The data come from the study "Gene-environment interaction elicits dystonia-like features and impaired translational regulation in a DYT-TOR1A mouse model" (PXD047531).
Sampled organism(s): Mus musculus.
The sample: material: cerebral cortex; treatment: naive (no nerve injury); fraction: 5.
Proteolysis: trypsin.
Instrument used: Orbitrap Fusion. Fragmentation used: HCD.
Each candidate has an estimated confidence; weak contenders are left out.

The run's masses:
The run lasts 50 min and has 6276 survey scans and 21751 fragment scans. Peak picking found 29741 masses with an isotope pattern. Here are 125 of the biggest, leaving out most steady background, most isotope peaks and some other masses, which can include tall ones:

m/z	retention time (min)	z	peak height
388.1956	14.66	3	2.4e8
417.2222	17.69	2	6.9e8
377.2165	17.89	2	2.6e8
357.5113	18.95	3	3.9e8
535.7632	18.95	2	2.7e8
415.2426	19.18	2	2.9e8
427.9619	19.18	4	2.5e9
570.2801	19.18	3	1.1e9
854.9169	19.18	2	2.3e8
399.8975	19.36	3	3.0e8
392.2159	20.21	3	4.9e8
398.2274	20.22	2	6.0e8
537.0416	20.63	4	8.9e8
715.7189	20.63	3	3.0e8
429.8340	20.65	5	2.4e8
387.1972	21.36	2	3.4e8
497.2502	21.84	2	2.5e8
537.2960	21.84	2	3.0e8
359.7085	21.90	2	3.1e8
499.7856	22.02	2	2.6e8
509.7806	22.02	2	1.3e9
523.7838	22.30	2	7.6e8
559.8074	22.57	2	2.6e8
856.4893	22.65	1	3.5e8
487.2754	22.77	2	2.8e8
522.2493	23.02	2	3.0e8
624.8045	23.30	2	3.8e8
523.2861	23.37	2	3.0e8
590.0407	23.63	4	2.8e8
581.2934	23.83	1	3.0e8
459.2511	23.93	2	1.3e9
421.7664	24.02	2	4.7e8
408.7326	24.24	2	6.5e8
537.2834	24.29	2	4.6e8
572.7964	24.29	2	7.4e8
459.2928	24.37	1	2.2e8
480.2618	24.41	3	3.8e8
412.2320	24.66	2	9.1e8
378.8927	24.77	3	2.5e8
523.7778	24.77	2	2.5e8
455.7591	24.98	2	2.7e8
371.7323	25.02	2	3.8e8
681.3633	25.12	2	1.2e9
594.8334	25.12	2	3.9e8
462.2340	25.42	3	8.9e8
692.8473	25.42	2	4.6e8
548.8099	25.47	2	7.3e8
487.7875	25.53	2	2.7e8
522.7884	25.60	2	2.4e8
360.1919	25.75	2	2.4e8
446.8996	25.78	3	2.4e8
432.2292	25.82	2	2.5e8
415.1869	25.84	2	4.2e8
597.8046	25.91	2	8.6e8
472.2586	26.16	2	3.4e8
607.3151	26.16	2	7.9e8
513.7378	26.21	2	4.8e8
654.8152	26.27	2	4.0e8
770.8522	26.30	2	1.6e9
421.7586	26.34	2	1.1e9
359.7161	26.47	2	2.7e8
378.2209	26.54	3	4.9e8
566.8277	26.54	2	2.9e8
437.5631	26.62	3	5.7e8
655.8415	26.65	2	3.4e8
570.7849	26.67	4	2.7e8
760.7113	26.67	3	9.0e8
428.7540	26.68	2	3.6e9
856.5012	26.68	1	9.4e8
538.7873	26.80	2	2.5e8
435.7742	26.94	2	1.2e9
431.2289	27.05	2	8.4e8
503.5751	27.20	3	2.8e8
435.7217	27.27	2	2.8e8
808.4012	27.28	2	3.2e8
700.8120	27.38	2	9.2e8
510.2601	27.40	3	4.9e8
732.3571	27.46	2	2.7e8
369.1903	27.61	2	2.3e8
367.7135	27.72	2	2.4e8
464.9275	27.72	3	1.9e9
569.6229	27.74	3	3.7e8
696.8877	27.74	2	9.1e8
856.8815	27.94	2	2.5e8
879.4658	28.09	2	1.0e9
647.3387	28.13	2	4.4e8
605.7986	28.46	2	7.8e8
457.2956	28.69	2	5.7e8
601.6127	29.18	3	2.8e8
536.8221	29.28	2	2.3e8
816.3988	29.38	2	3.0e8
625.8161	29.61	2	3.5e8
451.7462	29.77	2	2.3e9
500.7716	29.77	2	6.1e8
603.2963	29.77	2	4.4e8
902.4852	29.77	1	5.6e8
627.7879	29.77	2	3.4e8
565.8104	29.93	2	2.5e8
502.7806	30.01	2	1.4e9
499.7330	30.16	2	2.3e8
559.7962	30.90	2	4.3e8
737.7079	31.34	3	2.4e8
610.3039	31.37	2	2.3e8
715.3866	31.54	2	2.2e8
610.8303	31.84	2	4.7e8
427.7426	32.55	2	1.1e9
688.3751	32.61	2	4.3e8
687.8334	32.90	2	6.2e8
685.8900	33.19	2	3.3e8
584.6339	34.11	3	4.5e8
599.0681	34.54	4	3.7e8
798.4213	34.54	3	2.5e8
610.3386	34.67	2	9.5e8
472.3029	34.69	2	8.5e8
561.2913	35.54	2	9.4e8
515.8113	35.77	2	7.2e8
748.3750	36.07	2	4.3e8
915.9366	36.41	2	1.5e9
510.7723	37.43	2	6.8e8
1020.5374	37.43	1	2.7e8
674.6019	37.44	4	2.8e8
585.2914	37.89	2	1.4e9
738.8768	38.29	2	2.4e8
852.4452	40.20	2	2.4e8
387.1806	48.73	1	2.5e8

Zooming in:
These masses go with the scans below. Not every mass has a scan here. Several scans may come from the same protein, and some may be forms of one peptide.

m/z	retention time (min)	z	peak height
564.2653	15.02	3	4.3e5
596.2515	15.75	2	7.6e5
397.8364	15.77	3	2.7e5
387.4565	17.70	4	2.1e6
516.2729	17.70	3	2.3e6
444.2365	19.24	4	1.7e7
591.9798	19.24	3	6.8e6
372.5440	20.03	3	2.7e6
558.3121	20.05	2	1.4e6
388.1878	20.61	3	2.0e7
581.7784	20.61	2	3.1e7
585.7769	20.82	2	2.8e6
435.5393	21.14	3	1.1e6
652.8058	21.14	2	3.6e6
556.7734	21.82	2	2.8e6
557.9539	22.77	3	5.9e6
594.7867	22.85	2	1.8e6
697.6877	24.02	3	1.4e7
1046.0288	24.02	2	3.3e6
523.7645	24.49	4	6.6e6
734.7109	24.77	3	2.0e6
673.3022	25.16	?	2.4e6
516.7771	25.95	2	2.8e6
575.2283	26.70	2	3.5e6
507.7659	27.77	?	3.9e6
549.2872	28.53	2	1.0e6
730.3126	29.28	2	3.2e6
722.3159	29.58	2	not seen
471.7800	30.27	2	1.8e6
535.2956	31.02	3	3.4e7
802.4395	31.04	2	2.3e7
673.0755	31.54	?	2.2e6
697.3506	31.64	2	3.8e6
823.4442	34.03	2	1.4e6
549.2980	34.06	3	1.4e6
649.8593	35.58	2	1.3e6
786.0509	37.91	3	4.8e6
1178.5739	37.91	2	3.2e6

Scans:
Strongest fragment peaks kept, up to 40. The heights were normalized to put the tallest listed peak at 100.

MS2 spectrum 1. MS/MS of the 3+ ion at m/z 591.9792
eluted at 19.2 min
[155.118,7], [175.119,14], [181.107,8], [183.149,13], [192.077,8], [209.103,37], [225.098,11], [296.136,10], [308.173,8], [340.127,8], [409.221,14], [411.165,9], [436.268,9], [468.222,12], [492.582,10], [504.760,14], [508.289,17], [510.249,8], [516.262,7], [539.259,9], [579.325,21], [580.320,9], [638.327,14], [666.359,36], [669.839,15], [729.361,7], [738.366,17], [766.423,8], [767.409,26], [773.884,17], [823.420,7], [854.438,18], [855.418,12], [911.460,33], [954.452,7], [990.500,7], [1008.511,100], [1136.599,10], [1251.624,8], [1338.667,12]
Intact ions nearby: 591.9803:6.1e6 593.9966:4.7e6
Fragment annotation: 175.119 is y1, 409.221 is y3, 508.289 is y4, 579.325 is y5, 666.359 is y6, 767.409 is y7, 854.438 is y8, 911.460 is y9, 1008.511 is y10, 504.760 is y10++, 1136.599 is y11, 1251.624 is y12, 1338.667 is y13, 669.839 is y13++, 738.366 is y14++, 492.582 is y14+++, 773.884 is y15++, 516.262 is y15+++, 823.420 is y16++, 436.268 is b4, 638.327 is b6, 766.423 is b7, 729.361 is y14-H2O++, 990.500 is b10-NH3, 181.107 is AH-CO internal, 209.103 is AH internal, 225.098 is HS internal, 296.136 is AHS internal, 308.173 is VAH internal, 340.127 is HSD internal, 411.165 is AHSD internal, 468.222 is HSDK internal
Peptide: KVAHSDKPGSTSAVSFR
Chance of being right: 99%
Protein: Vesicle-associated membrane protein-associated protein A (Vapa, Q9WV55)

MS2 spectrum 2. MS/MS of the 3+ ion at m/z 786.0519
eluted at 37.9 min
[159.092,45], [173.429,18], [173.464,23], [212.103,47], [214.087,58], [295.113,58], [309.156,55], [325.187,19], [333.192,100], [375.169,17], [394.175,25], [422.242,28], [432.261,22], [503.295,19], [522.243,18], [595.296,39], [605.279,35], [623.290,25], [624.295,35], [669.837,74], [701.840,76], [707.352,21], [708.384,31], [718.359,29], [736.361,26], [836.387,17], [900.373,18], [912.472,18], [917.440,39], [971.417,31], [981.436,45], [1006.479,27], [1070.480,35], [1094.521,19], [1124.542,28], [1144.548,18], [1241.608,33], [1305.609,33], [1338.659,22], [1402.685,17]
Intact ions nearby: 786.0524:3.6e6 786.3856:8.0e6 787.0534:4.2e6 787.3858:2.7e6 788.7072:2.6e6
Fragment annotation: 333.192 is y2, 432.261 is y3, 503.295 is y4, 981.436 is y8, 1094.521 is y9, 1305.609 is y11, 1402.685 is y12, 701.840 is y12++, 295.113 is b2, 394.175 is b3, 522.243 is b4, 623.290 is b5, 736.361 is b6, 917.440 is y8-CH4SO, 669.837 is y12-CH4SO++, 605.279 is b5-H2O, 718.359 is b6-H2O, 595.296 is a5, 212.103 is PN internal, 309.156 is PPN internal, 325.187 is PNI internal, 375.169 is M[+15.9949]VQ internal, 422.242 is PPNI internal, 159.092 is immonium W
Peptide: FM[+15.9949]VQTIFAPPNISDM[+15.9949]EAVWK
Chance of being right: 99%
Protein: Vesicle-associated membrane protein-associated protein A (Vapa, Q9WV55)

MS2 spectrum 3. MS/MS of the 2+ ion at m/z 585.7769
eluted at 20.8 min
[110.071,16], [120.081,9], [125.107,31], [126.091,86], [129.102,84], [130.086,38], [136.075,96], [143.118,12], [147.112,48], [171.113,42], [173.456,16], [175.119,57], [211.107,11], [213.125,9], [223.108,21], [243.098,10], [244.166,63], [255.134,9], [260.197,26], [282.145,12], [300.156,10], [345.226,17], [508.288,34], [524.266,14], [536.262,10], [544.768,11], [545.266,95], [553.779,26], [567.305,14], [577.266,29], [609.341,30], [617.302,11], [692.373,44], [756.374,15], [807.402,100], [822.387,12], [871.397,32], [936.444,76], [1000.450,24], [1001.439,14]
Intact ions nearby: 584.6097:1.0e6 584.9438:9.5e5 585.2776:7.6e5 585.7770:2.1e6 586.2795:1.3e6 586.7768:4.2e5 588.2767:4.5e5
Fragment annotation: 175.119 is y1, 345.226 is y3, 508.288 is y4, 609.341 is y5, 756.374 is y6, 871.397 is y7, 1000.450 is y8, 171.113 is b1, 300.156 is b2, 692.373 is y6-CH4SO, 807.402 is y7-CH4SO, 936.444 is y8-CH4SO, 282.145 is b2-H2O, 143.118 is a1, 553.779 is prec-CH4SO++, 577.266 is prec-NH3++, 136.075 is immonium Y
Peptide: [+42.0106]-KEDM[+15.9949]TYAVR
Chance of being right: 75%
Other candidates: K[+42.0106]EDM[+15.9949]TYAVR [25%]
Protein: Serine/arginine-rich splicing factor 1 (Srsf1, Q6PDM2)

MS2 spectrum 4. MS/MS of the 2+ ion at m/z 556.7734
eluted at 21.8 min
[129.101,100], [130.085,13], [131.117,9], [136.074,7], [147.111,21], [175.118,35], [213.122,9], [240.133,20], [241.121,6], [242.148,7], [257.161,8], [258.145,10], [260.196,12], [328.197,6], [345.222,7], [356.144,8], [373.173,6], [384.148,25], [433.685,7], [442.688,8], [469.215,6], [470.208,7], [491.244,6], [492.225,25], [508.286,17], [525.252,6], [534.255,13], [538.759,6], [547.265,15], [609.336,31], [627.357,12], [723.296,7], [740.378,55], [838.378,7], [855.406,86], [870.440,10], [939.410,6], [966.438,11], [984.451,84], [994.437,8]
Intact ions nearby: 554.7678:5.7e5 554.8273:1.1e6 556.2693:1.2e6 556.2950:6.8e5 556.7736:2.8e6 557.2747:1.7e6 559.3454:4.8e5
Fragment annotation: 175.118 is y1, 345.222 is y3, 508.286 is y4, 609.336 is y5, 740.378 is y6, 855.406 is y7, 984.451 is y8, 258.145 is b2, 373.173 is b3, 257.161 is y2-NH3, 328.197 is y3-NH3, 838.378 is y7-NH3, 966.438 is y8-H2O, 240.133 is b2-H2O, 241.121 is b2-NH3, 356.144 is b3-NH3, 136.074 is immonium Y
Peptide: KEDMTYAVR
Chance of being right: 99%
Protein: Serine/arginine-rich splicing factor 1 (Srsf1, Q6PDM2)

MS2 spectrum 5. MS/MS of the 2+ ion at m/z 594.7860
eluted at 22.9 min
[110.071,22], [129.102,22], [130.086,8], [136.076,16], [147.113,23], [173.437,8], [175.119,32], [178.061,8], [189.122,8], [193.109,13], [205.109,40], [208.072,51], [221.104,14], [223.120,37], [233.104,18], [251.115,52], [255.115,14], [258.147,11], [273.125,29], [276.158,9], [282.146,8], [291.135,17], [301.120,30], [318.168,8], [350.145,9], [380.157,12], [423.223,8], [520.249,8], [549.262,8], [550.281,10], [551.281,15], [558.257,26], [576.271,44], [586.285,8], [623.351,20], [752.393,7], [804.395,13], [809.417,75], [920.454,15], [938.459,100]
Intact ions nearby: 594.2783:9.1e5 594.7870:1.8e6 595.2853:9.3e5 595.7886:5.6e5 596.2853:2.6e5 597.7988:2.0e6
Fragment annotation: 175.119 is y1, 623.351 is y5, 752.393 is y6, 809.417 is y7, 938.459 is y8, 251.115 is b2, 380.157 is b3, 920.454 is y8-H2O, 233.104 is b2-H2O, 223.120 is a2, 110.071 is immonium H, 136.076 is immonium Y
Peptide: [+26.0157]-SHEGETAYIR
Chance of being right: 75%
Protein: Serine/arginine-rich splicing factor 1 (Srsf1, Q6PDM2), if the peptide is right

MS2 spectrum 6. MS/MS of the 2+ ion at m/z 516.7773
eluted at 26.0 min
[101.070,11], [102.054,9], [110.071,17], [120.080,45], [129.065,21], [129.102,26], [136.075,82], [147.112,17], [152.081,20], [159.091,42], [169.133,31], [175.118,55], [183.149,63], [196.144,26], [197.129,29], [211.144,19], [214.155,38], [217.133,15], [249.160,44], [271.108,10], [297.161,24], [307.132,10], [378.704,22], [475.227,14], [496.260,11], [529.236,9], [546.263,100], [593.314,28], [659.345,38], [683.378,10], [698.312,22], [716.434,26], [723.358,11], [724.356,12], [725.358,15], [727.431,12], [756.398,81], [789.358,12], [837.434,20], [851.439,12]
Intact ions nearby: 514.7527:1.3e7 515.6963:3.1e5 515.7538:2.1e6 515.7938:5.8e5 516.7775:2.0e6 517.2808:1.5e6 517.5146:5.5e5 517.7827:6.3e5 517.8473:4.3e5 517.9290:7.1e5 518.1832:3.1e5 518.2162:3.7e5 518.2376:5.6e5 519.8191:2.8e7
Fragment annotation: 175.118 is y1, 475.227 is y4, 546.263 is y5, 659.345 is y6, 756.398 is y7, 378.704 is y7++, 529.236 is y5-NH3, 249.160 is a2, 183.149 is PI-CO internal, 211.144 is PI internal, 101.070 is immonium Q, 136.075 is immonium Y
Peptide: LYPIAQGDR
Chance of being right: 99%
Protein: Carbonic anhydrase 7 (Ca7, Q9ERQ8)

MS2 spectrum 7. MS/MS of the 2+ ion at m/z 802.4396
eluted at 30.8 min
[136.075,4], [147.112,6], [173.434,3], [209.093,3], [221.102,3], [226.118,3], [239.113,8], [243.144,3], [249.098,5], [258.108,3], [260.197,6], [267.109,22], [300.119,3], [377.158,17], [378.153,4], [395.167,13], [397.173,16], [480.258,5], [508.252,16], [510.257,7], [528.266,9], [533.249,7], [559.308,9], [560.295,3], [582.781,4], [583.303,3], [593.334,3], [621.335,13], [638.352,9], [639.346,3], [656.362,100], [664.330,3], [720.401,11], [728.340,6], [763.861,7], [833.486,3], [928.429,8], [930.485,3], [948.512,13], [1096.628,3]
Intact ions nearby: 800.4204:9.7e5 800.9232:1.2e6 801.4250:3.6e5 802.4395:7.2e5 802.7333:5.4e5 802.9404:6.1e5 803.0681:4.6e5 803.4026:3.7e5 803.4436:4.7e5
Fragment annotation: 147.112 is y1, 260.197 is y2, 559.308 is y5, 656.362 is y6, 1096.628 is y10, 267.109 is b2, 395.167 is b3, 508.252 is b4, 621.335 is b5, 720.401 is b6, 833.486 is b7, 948.512 is b8, 638.352 is y6-H2O, 249.098 is b2-H2O, 377.158 is b3-H2O, 664.330 is b12-NH3++, 239.113 is a2, 480.258 is a4, 258.108 is EQ internal, 300.119 is PSD internal, 397.173 is DPPS internal, 510.257 is PPSDL internal
Peptide: HEQILVLDPPSDLK
Chance of being right: 99%
Protein: Vesicle-associated membrane protein-associated protein A (Vapa, Q9WV55)

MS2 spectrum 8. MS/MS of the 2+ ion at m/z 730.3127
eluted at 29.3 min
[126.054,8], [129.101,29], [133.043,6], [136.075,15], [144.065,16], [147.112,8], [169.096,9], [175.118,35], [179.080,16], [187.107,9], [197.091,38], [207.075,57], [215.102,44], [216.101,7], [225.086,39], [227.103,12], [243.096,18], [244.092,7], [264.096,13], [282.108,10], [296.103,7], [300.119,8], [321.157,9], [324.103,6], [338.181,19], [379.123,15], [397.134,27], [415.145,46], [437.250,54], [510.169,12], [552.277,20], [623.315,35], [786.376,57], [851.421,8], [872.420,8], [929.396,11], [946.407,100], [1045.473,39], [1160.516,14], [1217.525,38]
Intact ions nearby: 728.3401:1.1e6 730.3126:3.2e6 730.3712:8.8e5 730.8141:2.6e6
Fragment annotation: 175.118 is y1, 338.181 is y2, 437.250 is y3, 552.277 is y4, 623.315 is y5, 786.376 is y6, 946.407 is y7, 1045.473 is y8, 1160.516 is y9, 1217.525 is y10, 243.096 is b2, 300.119 is b3, 415.145 is b4, 321.157 is y2-NH3, 225.086 is b2-H2O, 282.108 is b3-H2O, 397.134 is b4-H2O, 144.065 is a1, 215.102 is a2, 244.092 is AGD internal, 324.103 is C[+57.0215]Y internal, 133.043 is immonium C(cam), 136.075 is immonium Y
Peptide: [+42.0106]-EAGDVC[+57.0215]YADVYR
Chance of being right: 65%
Protein: Serine/arginine-rich splicing factor 1 (Srsf1, Q6PDM2), if the peptide is right

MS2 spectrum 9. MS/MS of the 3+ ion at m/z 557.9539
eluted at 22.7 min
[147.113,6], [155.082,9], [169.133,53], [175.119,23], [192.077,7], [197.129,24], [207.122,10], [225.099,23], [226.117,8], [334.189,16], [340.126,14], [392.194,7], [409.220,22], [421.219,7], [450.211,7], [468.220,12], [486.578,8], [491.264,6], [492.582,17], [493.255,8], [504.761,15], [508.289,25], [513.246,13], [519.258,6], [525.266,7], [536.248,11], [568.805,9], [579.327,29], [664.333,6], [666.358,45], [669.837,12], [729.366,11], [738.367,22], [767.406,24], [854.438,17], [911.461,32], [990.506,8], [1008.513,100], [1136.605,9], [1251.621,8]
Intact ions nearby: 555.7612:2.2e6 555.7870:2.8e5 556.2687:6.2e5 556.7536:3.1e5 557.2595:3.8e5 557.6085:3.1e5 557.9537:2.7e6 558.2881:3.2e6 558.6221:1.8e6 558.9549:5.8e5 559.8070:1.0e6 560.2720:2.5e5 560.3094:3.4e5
Compared with scan 1, the neutral mass is about 102.08 Da lighter. Shared peaks include scan 1's y8, y9, y10, y10++, y11, y13++, y14++ and y14+++. Shifted by that mass: that scan's b4 to 334.189 (b3 here), b6 to 536.248 (b5 here).
Fragment annotation: 175.119 is y1, 409.220 is y3, 508.289 is y4, 579.327 is y5, 666.358 is y6, 767.406 is y7, 854.438 is y8, 911.461 is y9, 1008.513 is y10, 504.761 is y10++, 1136.605 is y11, 568.805 is y11++, 669.837 is y13++, 738.367 is y14++, 492.582 is y14+++, 197.129 is b2, 334.189 is b3, 421.219 is b4, 536.248 is b5, 392.194 is y3-NH3, 491.264 is y4-NH3, 990.506 is y10-H2O, 729.366 is y14-H2O++, 169.133 is a2, 155.082 is PG internal, 225.099 is HS internal, 340.126 is HSD internal, 468.220 is HSDK internal
Peptide: [+26.0157]-VAHSDKPGSTSAVSFR
Chance of being right: 90%
Protein: Vesicle-associated membrane protein-associated protein A (Vapa, Q9WV55)

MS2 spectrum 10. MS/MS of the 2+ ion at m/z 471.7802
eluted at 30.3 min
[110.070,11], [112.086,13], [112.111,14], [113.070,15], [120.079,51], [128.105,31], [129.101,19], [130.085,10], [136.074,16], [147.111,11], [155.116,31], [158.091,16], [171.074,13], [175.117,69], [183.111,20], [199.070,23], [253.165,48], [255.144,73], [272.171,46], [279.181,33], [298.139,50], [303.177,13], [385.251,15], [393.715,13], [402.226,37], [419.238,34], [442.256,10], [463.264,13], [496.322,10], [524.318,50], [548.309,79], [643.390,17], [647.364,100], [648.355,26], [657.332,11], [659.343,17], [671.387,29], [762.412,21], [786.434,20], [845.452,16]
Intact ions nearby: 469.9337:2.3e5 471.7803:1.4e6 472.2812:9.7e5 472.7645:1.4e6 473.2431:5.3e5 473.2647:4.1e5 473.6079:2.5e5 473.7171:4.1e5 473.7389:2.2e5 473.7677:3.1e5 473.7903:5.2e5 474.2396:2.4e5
Fragment annotation: 175.117 is y1, 272.171 is y2, 419.238 is y3, 402.226 is y6++, 524.318 is b4, 671.387 is b5, 158.091 is y1-NH3, 255.144 is y2-NH3, 786.434 is y6-NH3, 393.715 is y6-NH3++, 279.181 is b2-NH3, 112.111 is a1, 496.322 is a4, 643.390 is a5, 463.264 is prec-NH3++, 112.086 is immonium R-NH3, 120.079 is immonium F
Peptide: [+26.0157]-LRVEFPR
Chance of being right: 85%
Protein: Serine/arginine-rich splicing factor 1 (Srsf1, Q6PDM2) (or a close relative)

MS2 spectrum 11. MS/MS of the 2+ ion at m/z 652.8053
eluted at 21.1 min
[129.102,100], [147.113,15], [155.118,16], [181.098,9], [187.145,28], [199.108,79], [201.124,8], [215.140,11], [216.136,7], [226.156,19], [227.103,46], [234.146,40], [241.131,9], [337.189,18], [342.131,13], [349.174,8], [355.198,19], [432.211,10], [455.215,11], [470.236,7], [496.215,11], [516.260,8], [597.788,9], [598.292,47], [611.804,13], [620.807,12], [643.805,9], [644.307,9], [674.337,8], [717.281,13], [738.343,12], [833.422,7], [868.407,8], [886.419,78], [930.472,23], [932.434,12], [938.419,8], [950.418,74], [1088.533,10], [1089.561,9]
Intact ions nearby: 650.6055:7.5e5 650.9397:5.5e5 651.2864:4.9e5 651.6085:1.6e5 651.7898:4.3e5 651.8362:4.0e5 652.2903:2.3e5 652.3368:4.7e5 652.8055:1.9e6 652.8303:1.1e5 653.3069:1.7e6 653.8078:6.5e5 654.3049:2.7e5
Fragment annotation: 147.113 is y1, 234.146 is y2, 349.174 is y3, 496.215 is y4, 738.343 is y6, 950.418 is y8, 227.103 is b2, 355.198 is b3, 129.102 is y1-H2O, 216.136 is y2-H2O, 432.211 is y4-CH4SO, 674.337 is y6-CH4SO, 886.419 is y8-CH4SO, 337.189 is b3-H2O, 199.108 is a2, 620.807 is prec-CH4SO++, 643.805 is prec-H2O++, 226.156 is KP internal, 342.131 is PDE internal, 455.215 is PDEL internal, 717.281 is PDELM[+15.9949]D internal, 644.307 is prec-H2O++ 13C
Peptide: [+26.0157]-EAKPDELM[+15.9949]DSK
Chance of being right: 85%
Protein: Vesicle-associated membrane protein-associated protein A (Vapa, Q9WV55)

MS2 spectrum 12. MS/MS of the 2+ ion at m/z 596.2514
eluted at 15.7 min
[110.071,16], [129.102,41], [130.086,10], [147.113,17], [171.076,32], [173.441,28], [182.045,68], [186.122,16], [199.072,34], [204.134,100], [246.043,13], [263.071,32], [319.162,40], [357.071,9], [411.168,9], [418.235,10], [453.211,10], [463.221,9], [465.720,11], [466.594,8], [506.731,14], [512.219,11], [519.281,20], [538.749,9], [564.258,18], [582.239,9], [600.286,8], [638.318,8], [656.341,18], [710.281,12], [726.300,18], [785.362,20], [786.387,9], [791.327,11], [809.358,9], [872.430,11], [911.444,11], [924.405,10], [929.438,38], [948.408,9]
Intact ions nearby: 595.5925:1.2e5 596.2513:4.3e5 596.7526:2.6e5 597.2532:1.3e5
Fragment annotation: 147.113 is y1, 204.134 is y2, 319.162 is y3, 418.235 is y4, 519.281 is y5, 656.341 is y6, 872.430 is y8, 929.438 is y9, 538.749 is y10++, 263.071 is b2, 129.102 is y1-H2O, 130.086 is y1-NH3, 638.318 is y6-H2O, 911.444 is y9-H2O, 199.072 is b2-CH4SO, 710.281 is b7-CH4SO, 564.258 is prec-CH4SO++, 411.168 is GSEH internal, 453.211 is HTVD internal, 110.071 is immonium H
Peptide: DM[+15.9949]GSEHTVDGK
Chance of being right: 99%
Protein: Carbonic anhydrase 7 (Ca7, Q9ERQ8)

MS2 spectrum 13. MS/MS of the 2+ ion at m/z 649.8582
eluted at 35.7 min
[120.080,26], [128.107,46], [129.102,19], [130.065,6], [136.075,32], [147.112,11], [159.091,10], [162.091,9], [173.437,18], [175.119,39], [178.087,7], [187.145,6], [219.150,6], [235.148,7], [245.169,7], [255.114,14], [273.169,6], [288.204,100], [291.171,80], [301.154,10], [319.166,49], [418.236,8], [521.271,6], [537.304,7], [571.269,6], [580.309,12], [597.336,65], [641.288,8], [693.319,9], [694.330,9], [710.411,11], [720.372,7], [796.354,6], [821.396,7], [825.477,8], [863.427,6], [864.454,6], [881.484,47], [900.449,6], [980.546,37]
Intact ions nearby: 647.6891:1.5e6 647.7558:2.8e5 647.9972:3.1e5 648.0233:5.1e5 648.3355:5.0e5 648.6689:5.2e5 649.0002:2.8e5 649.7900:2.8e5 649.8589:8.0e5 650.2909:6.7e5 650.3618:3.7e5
Fragment annotation: 175.119 is y1, 288.204 is y2, 597.336 is y5, 881.484 is y8, 980.546 is y9, 319.166 is b2, 418.236 is b3, 580.309 is y5-NH3, 864.454 is y8-NH3, 301.154 is b2-H2O, 128.107 is a1, 291.171 is a2, 136.075 is immonium Y
Peptide: [+42.0106]-IYVGNLPPDIR
Chance of being right: 80%
Protein: Serine/arginine-rich splicing factor 1 (Srsf1, Q6PDM2), if the peptide is right

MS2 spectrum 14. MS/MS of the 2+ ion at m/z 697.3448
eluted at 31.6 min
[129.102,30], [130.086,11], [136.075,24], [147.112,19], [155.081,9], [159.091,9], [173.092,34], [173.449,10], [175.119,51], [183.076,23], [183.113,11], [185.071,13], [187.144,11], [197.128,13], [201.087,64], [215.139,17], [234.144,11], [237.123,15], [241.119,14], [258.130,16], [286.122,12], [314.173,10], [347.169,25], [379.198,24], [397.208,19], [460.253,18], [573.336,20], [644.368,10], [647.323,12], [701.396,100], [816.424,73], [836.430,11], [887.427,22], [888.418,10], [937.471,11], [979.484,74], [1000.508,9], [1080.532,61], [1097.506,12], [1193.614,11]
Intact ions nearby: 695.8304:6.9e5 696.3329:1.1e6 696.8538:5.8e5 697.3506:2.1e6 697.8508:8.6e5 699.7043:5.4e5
Fragment annotation: 147.112 is y1, 234.144 is y2, 241.119 is b2, 887.427 is b7, 1000.508 is b8, 129.102 is y1-H2O, 130.086 is y1-NH3
Peptide: [+26.0157]-VDVFREDLC[+57.0215]SK
Chance of being right: 35%
Protein: Proteasome activator complex subunit 1 (Psme1, P97371), if the peptide is right

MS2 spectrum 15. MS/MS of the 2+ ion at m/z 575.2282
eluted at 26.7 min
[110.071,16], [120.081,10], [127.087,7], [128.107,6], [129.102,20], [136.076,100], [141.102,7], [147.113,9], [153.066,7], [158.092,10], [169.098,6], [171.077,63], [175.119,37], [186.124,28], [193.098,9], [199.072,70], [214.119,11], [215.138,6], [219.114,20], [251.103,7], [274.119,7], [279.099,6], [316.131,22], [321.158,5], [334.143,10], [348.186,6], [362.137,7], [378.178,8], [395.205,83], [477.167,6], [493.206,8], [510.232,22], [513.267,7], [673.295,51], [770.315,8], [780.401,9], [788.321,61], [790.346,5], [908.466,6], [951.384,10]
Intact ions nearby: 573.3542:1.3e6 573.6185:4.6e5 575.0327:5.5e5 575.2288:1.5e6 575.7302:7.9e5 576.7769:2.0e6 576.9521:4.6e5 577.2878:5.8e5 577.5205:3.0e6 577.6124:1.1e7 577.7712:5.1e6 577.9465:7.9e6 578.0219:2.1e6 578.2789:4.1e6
Fragment annotation: 175.119 is y1, 395.205 is y3, 510.232 is y4, 673.295 is y5, 788.321 is y6, 951.384 is y7, 199.072 is b2, 362.137 is b3, 477.167 is b4, 158.092 is y1-NH3, 321.158 is y2-NH3, 378.178 is y3-NH3, 493.206 is y4-NH3, 770.315 is y6-H2O, 171.077 is a2, 334.143 is a3, 251.103 is YD-CO internal, 279.099 is YD internal, 136.076 is immonium Y
Peptide: [+26.0157]-DGYDYDGYR
Chance of being right: 90%
Protein: Serine/arginine-rich splicing factor 1 (Srsf1, Q6PDM2)

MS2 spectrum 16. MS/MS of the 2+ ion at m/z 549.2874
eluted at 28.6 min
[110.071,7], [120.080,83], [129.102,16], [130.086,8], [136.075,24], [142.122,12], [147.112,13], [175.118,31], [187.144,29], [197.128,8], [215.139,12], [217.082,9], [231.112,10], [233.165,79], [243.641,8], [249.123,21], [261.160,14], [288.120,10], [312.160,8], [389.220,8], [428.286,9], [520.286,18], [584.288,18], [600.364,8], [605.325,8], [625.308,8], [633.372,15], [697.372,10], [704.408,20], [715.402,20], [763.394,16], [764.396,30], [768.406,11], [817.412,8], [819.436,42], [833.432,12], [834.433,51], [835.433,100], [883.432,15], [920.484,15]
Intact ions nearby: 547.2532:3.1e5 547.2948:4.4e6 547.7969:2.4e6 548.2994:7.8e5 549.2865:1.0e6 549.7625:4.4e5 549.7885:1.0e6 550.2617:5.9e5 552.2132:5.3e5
Fragment annotation: 175.118 is y1, 584.288 is y4, 697.372 is y5, 768.406 is y6, 883.432 is y7, 215.139 is b2, 520.286 is y4-CH4SO, 633.372 is y5-CH4SO, 704.408 is y6-CH4SO, 819.436 is y7-CH4SO, 920.484 is y8-CH4SO, 197.128 is b2-H2O, 187.144 is a2, 136.075 is immonium Y
Peptide: LTDALYM[+15.9949]VR
Chance of being right: 99%
Protein: Carbonic anhydrase 7 (Ca7, Q9ERQ8)

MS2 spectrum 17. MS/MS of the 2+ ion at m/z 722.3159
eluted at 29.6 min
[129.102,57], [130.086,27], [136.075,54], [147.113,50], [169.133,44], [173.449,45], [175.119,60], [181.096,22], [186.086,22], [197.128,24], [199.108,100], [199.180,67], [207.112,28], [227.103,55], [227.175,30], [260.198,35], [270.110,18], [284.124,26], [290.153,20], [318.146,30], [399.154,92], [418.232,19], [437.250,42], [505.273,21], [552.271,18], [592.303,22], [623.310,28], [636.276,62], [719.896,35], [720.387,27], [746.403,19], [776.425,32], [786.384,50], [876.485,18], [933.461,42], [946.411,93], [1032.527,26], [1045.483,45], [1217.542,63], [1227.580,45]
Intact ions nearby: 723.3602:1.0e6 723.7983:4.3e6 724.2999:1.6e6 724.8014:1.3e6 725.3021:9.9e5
Fragment annotation: 175.119 is y1, 437.250 is y3, 552.271 is y4, 623.310 is y5, 786.384 is y6, 946.411 is y7, 1045.483 is y8, 1217.542 is y10, 227.103 is b2, 284.124 is b3, 399.154 is b4, 636.276 is y11-NH3++, 199.108 is a2, 136.075 is immonium Y
Peptide: [+26.0157]-EAGDVC[+57.0215]YADVYR
Chance of being right: 90%
Protein: Serine/arginine-rich splicing factor 1 (Srsf1, Q6PDM2)

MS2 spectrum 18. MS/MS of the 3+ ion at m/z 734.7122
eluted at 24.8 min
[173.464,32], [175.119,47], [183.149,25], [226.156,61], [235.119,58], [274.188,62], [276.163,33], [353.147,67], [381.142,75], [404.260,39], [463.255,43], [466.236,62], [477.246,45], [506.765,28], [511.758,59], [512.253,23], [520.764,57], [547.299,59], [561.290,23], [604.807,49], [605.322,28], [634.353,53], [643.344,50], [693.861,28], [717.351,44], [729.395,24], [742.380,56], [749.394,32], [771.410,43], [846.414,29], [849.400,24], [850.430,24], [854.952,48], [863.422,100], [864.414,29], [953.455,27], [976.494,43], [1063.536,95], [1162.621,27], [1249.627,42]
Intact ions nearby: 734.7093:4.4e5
Fragment annotation: 404.260 is y3, 634.353 is y5, 749.394 is y6, 863.422 is y7, 976.494 is y8, 1063.536 is y9, 1162.621 is y10, 1249.627 is y11, 693.861 is y12++, 742.380 is y13++, 854.952 is y15++, 381.142 is b4, 477.246 is b9++, 520.764 is b10++, 511.758 is b10-H2O++, 512.253 is b10-NH3++, 561.290 is b11-H2O++, 604.807 is b12-H2O++, 353.147 is a4, 226.156 is PK internal, 235.119 is PH internal, 547.299 is PKPHS internal
Peptide: [-17.0265]-QDGPLPKPHSVSLNDTETRK
Chance of being right: 99%
Protein: Vesicle-associated membrane protein-associated protein A (Vapa, Q9WV55)

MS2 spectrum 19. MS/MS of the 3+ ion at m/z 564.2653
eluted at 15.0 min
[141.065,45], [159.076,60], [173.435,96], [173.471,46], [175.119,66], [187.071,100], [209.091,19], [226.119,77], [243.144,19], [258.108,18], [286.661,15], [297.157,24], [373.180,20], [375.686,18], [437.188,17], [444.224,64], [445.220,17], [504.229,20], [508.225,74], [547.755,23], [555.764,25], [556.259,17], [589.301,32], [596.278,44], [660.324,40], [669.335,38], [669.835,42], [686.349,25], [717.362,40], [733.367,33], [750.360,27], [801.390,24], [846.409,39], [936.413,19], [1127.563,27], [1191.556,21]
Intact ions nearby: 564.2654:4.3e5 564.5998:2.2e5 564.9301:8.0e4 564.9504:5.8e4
Fragment annotation: 175.119 is y1, 437.188 is y3, 508.225 is y4, 750.360 is y6, 375.686 is y6++, 936.413 is y8, 504.229 is y9++, 547.755 is y10++, 1191.556 is y11, 596.278 is y11++, 660.324 is y12++, 187.071 is b2, 258.108 is b3, 444.224 is y4-CH4SO, 801.390 is y7-CH4SO, 159.076 is a2, 243.144 is NK internal
Peptide: GEANKPSAADNKAM[+15.9949]DR
Chance of being right: 99%
Protein: Microtubule-associated protein 6 (Map6, Q7TSJ2)

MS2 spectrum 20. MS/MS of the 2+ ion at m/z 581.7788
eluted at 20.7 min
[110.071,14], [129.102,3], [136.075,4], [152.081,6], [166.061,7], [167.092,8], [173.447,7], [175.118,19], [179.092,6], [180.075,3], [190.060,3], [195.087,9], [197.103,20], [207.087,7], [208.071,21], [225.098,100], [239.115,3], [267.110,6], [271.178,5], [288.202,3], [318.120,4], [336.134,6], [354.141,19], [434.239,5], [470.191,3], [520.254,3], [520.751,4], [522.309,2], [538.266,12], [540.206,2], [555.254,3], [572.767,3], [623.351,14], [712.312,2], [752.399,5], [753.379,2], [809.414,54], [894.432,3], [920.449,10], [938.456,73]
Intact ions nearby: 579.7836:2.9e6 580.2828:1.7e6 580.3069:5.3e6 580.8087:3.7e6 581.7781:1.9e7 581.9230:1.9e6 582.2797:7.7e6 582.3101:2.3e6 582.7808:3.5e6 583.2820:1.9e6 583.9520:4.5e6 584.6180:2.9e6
Fragment annotation: 175.118 is y1, 288.202 is y2, 522.309 is y4, 623.351 is y5, 752.399 is y6, 809.414 is y7, 938.456 is y8, 538.266 is y9++, 225.098 is b2, 354.141 is b3, 540.206 is b5, 271.178 is y2-NH3, 434.239 is y3-NH3, 920.449 is y8-H2O, 207.087 is b2-H2O, 336.134 is b3-H2O, 197.103 is a2, 572.767 is prec-H2O++, 239.115 is HE-CO internal, 267.110 is HE internal, 110.071 is immonium H, 136.075 is immonium Y
Peptide: SHEGETAYIR
Chance of being right: 99%
Protein: Serine/arginine-rich splicing factor 1 (Srsf1, Q6PDM2)

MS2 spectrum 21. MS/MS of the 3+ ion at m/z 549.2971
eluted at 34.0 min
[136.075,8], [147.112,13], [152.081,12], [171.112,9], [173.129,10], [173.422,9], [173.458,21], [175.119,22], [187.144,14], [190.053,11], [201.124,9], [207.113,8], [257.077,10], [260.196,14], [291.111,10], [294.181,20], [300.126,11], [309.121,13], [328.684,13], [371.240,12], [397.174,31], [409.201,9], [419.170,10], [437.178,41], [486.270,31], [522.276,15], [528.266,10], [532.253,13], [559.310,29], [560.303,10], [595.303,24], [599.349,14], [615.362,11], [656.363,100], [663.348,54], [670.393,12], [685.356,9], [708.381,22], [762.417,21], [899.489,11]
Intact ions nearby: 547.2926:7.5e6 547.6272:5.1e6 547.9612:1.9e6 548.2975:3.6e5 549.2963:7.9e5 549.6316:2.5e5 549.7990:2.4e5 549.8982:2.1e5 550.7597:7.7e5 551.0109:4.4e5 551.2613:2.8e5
Relative to scan 7, this peptide measures about 42.00 Da heavier. Shared peaks include scan 7's y1, y2, y5 and y6. Moved by the same mass: that scan's b2 to 309.121, b3 to 437.178, b5 to 663.348, b6 to 762.417.
Fragment annotation: 147.112 is y1, 260.196 is y2, 559.310 is y5, 656.363 is y6, 328.684 is y6++, 309.121 is b2, 437.178 is b3, 663.348 is b5, 762.417 is b6, 291.111 is b2-H2O, 419.170 is b3-H2O, 532.253 is b4-H2O, 152.081 is a1, 397.174 is DPPS internal
Peptide: [+42.0106]-HEQILVLDPPSDLK
Chance of being right: 90%
Protein: Vesicle-associated membrane protein-associated protein A (Vapa, Q9WV55)

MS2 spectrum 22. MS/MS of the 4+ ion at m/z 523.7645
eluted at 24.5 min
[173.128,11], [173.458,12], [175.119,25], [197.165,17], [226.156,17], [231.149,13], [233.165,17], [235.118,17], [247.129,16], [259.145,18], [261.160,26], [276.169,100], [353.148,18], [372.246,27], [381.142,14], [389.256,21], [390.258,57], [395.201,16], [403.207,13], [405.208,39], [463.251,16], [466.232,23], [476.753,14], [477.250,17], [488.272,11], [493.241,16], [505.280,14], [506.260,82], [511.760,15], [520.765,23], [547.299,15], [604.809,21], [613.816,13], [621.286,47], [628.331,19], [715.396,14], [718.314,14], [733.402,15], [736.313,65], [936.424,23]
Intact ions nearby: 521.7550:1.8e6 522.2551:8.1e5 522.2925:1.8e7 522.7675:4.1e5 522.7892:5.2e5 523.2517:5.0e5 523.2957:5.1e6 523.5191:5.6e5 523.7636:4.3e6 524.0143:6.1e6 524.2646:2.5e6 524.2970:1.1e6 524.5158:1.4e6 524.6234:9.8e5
Fragment annotation: 175.119 is y1, 276.169 is y2, 405.208 is y3, 506.260 is y4, 621.286 is y5, 736.313 is y6, 936.424 is y8, 259.145 is y2-NH3, 718.314 is y6-H2O, 381.142 is b4-NH3, 493.241 is b5-H2O, 476.753 is b9-H2O++, 477.250 is b9-NH3++, 520.765 is b10-NH3++, 613.816 is b12-NH3++, 226.156 is PK internal, 235.118 is PH internal, 547.299 is PKPHS internal
Peptide: QDGPLPKPHSVSLN[+0.9840]DTETR
Chance of being right: 90%
Protein: Vesicle-associated membrane protein-associated protein A (Vapa, Q9WV55)

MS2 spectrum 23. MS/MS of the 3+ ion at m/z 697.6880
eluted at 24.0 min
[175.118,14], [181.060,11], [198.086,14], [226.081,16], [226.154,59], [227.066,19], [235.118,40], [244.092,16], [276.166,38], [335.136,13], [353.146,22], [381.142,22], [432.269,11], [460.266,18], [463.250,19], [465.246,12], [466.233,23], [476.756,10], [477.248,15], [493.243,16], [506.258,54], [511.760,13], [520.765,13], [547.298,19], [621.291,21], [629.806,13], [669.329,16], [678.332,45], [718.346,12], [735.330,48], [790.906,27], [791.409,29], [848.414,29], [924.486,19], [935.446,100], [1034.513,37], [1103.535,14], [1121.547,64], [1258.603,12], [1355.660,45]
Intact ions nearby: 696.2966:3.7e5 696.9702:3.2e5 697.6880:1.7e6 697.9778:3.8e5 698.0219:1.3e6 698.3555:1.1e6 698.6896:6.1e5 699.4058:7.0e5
Compared with scan 22, this peptide measures about 0.99 Da lighter. The peaks in common include scan 22's y1, y2, y4 and y5. Moved by the same mass: that scan's y6 to 735.330, y8 to 935.446.
Fragment annotation: 175.118 is y1, 276.166 is y2, 506.258 is y4, 621.291 is y5, 735.330 is y6, 848.414 is y7, 935.446 is y8, 1034.513 is y9, 1121.547 is y10, 1258.603 is y11, 629.806 is y11++, 1355.660 is y12, 678.332 is y12++, 790.906 is y14++, 924.486 is y17++, 244.092 is b2, 1103.535 is y10-H2O, 669.329 is y12-H2O++, 226.081 is b2-H2O, 227.066 is b2-NH3, 381.142 is b4-NH3, 493.243 is b5-H2O, 476.756 is b9-H2O++, 477.248 is b9-NH3++, 520.765 is b10-NH3++, 226.154 is PK internal, 235.118 is PH internal, 460.266 is PKPH internal, 547.298 is PKPHS internal, 791.409 is y14++ 13C
Peptide: QDGPLPKPHSVSLNDTETR
Chance of being right: 99%
Protein: Vesicle-associated membrane protein-associated protein A (Vapa, Q9WV55)

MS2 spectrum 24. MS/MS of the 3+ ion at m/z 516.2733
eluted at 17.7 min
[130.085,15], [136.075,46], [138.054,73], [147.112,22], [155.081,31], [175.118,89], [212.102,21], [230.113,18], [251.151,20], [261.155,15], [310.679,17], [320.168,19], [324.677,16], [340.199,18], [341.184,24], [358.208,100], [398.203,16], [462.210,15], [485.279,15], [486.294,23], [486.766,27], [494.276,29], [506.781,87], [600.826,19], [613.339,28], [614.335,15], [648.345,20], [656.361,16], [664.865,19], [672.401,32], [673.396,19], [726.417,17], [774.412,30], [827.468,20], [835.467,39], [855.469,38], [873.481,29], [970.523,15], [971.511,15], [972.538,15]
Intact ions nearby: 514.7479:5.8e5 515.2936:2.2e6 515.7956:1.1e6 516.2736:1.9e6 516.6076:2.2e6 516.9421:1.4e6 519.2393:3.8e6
Fragment annotation: 147.112 is y1, 261.155 is y2, 358.208 is y3, 486.294 is y4, 672.401 is y6, 835.467 is y7, 972.538 is y8, 486.766 is y8++, 600.826 is y10++, 664.865 is y11++, 462.210 is b4, 130.085 is y1-NH3, 340.199 is y3-H2O, 341.184 is y3-NH3, 656.361 is y11-NH3++, 155.081 is b2-CH4SO, 398.203 is b4-CH4SO, 648.345 is b6-CH4SO, 136.075 is immonium Y
Peptide: AM[+15.9949]KDIHYSVKPNK
Chance of being right: 99%
Protein: Ribosome maturation protein SBDS (Sbds, P70122)
Looks chimeric with: RVTQQLER, 2+, precursor 515.29. Ions: 175.118 is y1, 485.279 is b4, 613.339 is b5, 774.412 is y6, 855.469 is b7, 873.481 is y7

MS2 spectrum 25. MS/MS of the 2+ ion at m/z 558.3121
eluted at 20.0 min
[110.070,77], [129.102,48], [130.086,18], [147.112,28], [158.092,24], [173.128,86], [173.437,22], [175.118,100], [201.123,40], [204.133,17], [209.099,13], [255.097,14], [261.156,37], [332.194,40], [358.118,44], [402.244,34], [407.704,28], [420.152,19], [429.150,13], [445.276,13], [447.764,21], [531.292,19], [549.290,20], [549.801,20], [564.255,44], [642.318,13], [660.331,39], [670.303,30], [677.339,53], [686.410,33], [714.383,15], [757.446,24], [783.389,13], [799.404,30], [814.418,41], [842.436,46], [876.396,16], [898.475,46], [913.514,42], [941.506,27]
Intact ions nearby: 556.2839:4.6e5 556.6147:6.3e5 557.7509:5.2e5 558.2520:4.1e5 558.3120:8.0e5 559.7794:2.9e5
Fragment annotation: 175.118 is y1, 402.244 is y4, 531.292 is y5, 660.331 is y6, 201.123 is b2, 714.383 is b6, 842.436 is b8, 941.506 is b9, 158.092 is y1-NH3, 642.318 is y6-H2O, 799.404 is y7-NH3, 898.475 is y8-NH3, 173.128 is a2, 913.514 is a9, 549.801 is prec-NH3++
Peptide: SIVREEGAVR
Chance of being right: 99%
Protein: Mitochondrial coenzyme A transporter SLC25A42 (Slc25a42, Q8R0Y8)

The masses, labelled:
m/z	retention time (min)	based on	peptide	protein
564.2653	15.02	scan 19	GEANKPSAADNKAM[+15.9949]DR	Map6
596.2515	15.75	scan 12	DM[+15.9949]GSEHTVDGK	Ca7
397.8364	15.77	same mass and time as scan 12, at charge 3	DM[+15.9949]GSEHTVDGK	Ca7
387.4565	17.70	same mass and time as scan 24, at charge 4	AM[+15.9949]KDIHYSVKPNK	Sbds
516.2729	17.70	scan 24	AM[+15.9949]KDIHYSVKPNK	Sbds
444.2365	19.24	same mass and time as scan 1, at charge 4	KVAHSDKPGSTSAVSFR	Vapa
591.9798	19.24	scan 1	KVAHSDKPGSTSAVSFR	Vapa
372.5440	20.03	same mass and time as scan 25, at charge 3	SIVREEGAVR	Slc25a42
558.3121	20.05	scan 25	SIVREEGAVR	Slc25a42
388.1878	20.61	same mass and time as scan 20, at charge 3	SHEGETAYIR	Srsf1
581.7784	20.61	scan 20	SHEGETAYIR	Srsf1
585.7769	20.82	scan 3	[+42.0106]-KEDM[+15.9949]TYAVR (site uncertain)	Srsf1
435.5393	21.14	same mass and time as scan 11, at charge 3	[+26.0157]-EAKPDELM[+15.9949]DSK	Vapa
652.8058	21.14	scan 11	[+26.0157]-EAKPDELM[+15.9949]DSK	Vapa
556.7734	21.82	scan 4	KEDMTYAVR	Srsf1
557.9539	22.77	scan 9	[+26.0157]-VAHSDKPGSTSAVSFR	Vapa
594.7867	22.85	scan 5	[+26.0157]-SHEGETAYIR (uncertain)	Srsf1, if the peptide is right
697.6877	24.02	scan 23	QDGPLPKPHSVSLNDTETR	Vapa
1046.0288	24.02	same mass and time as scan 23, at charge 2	QDGPLPKPHSVSLNDTETR	Vapa
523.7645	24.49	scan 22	QDGPLPKPHSVSLN[+0.9840]DTETR	Vapa
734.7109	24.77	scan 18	[-17.0265]-QDGPLPKPHSVSLNDTETRK	Vapa
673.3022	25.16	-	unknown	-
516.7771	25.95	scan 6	LYPIAQGDR	Ca7
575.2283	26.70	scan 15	[+26.0157]-DGYDYDGYR	Srsf1
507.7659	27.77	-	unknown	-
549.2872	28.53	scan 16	LTDALYM[+15.9949]VR	Ca7
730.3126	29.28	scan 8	[+42.0106]-EAGDVC[+57.0215]YADVYR (uncertain)	Srsf1, if the peptide is right
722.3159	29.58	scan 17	[+26.0157]-EAGDVC[+57.0215]YADVYR	Srsf1
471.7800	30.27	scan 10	[+26.0157]-LRVEFPR	Srsf1 (or a close relative)
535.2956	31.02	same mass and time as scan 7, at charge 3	HEQILVLDPPSDLK	Vapa
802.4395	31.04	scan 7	HEQILVLDPPSDLK	Vapa
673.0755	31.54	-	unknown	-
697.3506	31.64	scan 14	[+26.0157]-VDVFREDLC[+57.0215]SK (only a guess)	Psme1, if the peptide is right
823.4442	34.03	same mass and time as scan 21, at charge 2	[+42.0106]-HEQILVLDPPSDLK	Vapa
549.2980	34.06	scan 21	[+42.0106]-HEQILVLDPPSDLK	Vapa
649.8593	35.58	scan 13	[+42.0106]-IYVGNLPPDIR (uncertain)	Srsf1, if the peptide is right
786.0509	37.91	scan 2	FM[+15.9949]VQTIFAPPNISDM[+15.9949]EAVWK	Vapa
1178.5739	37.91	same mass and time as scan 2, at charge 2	FM[+15.9949]VQTIFAPPNISDM[+15.9949]EAVWK	Vapa

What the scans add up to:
- Scans 1, 2, 7, 9, 11, 18, 21, 22 and 23: 7 peptides of Vesicle-associated membrane protein-associated protein A (Vapa, Q9WV55). These scans cover residues 11-24, 95-125, 155-174 and 205-221 of its 249 residues.
- Scans 3, 4, 10, 15, 17 and 20: 5 peptides of Serine/arginine-rich splicing factor 1 (Srsf1, Q6PDM2). These scans cover residues 75-90, 143-154, 165-173 and 182-191 of its 248 residues. 1 of the peptides could also come from a close relative. Scans 5, 8 and 13 may belong here too.
- Scans 6, 12 and 16: 3 peptides of Carbonic anhydrase 7 (Ca7, Q9ERQ8). These scans cover residues 21-29, 104-114 and 162-170 of its 264 residues.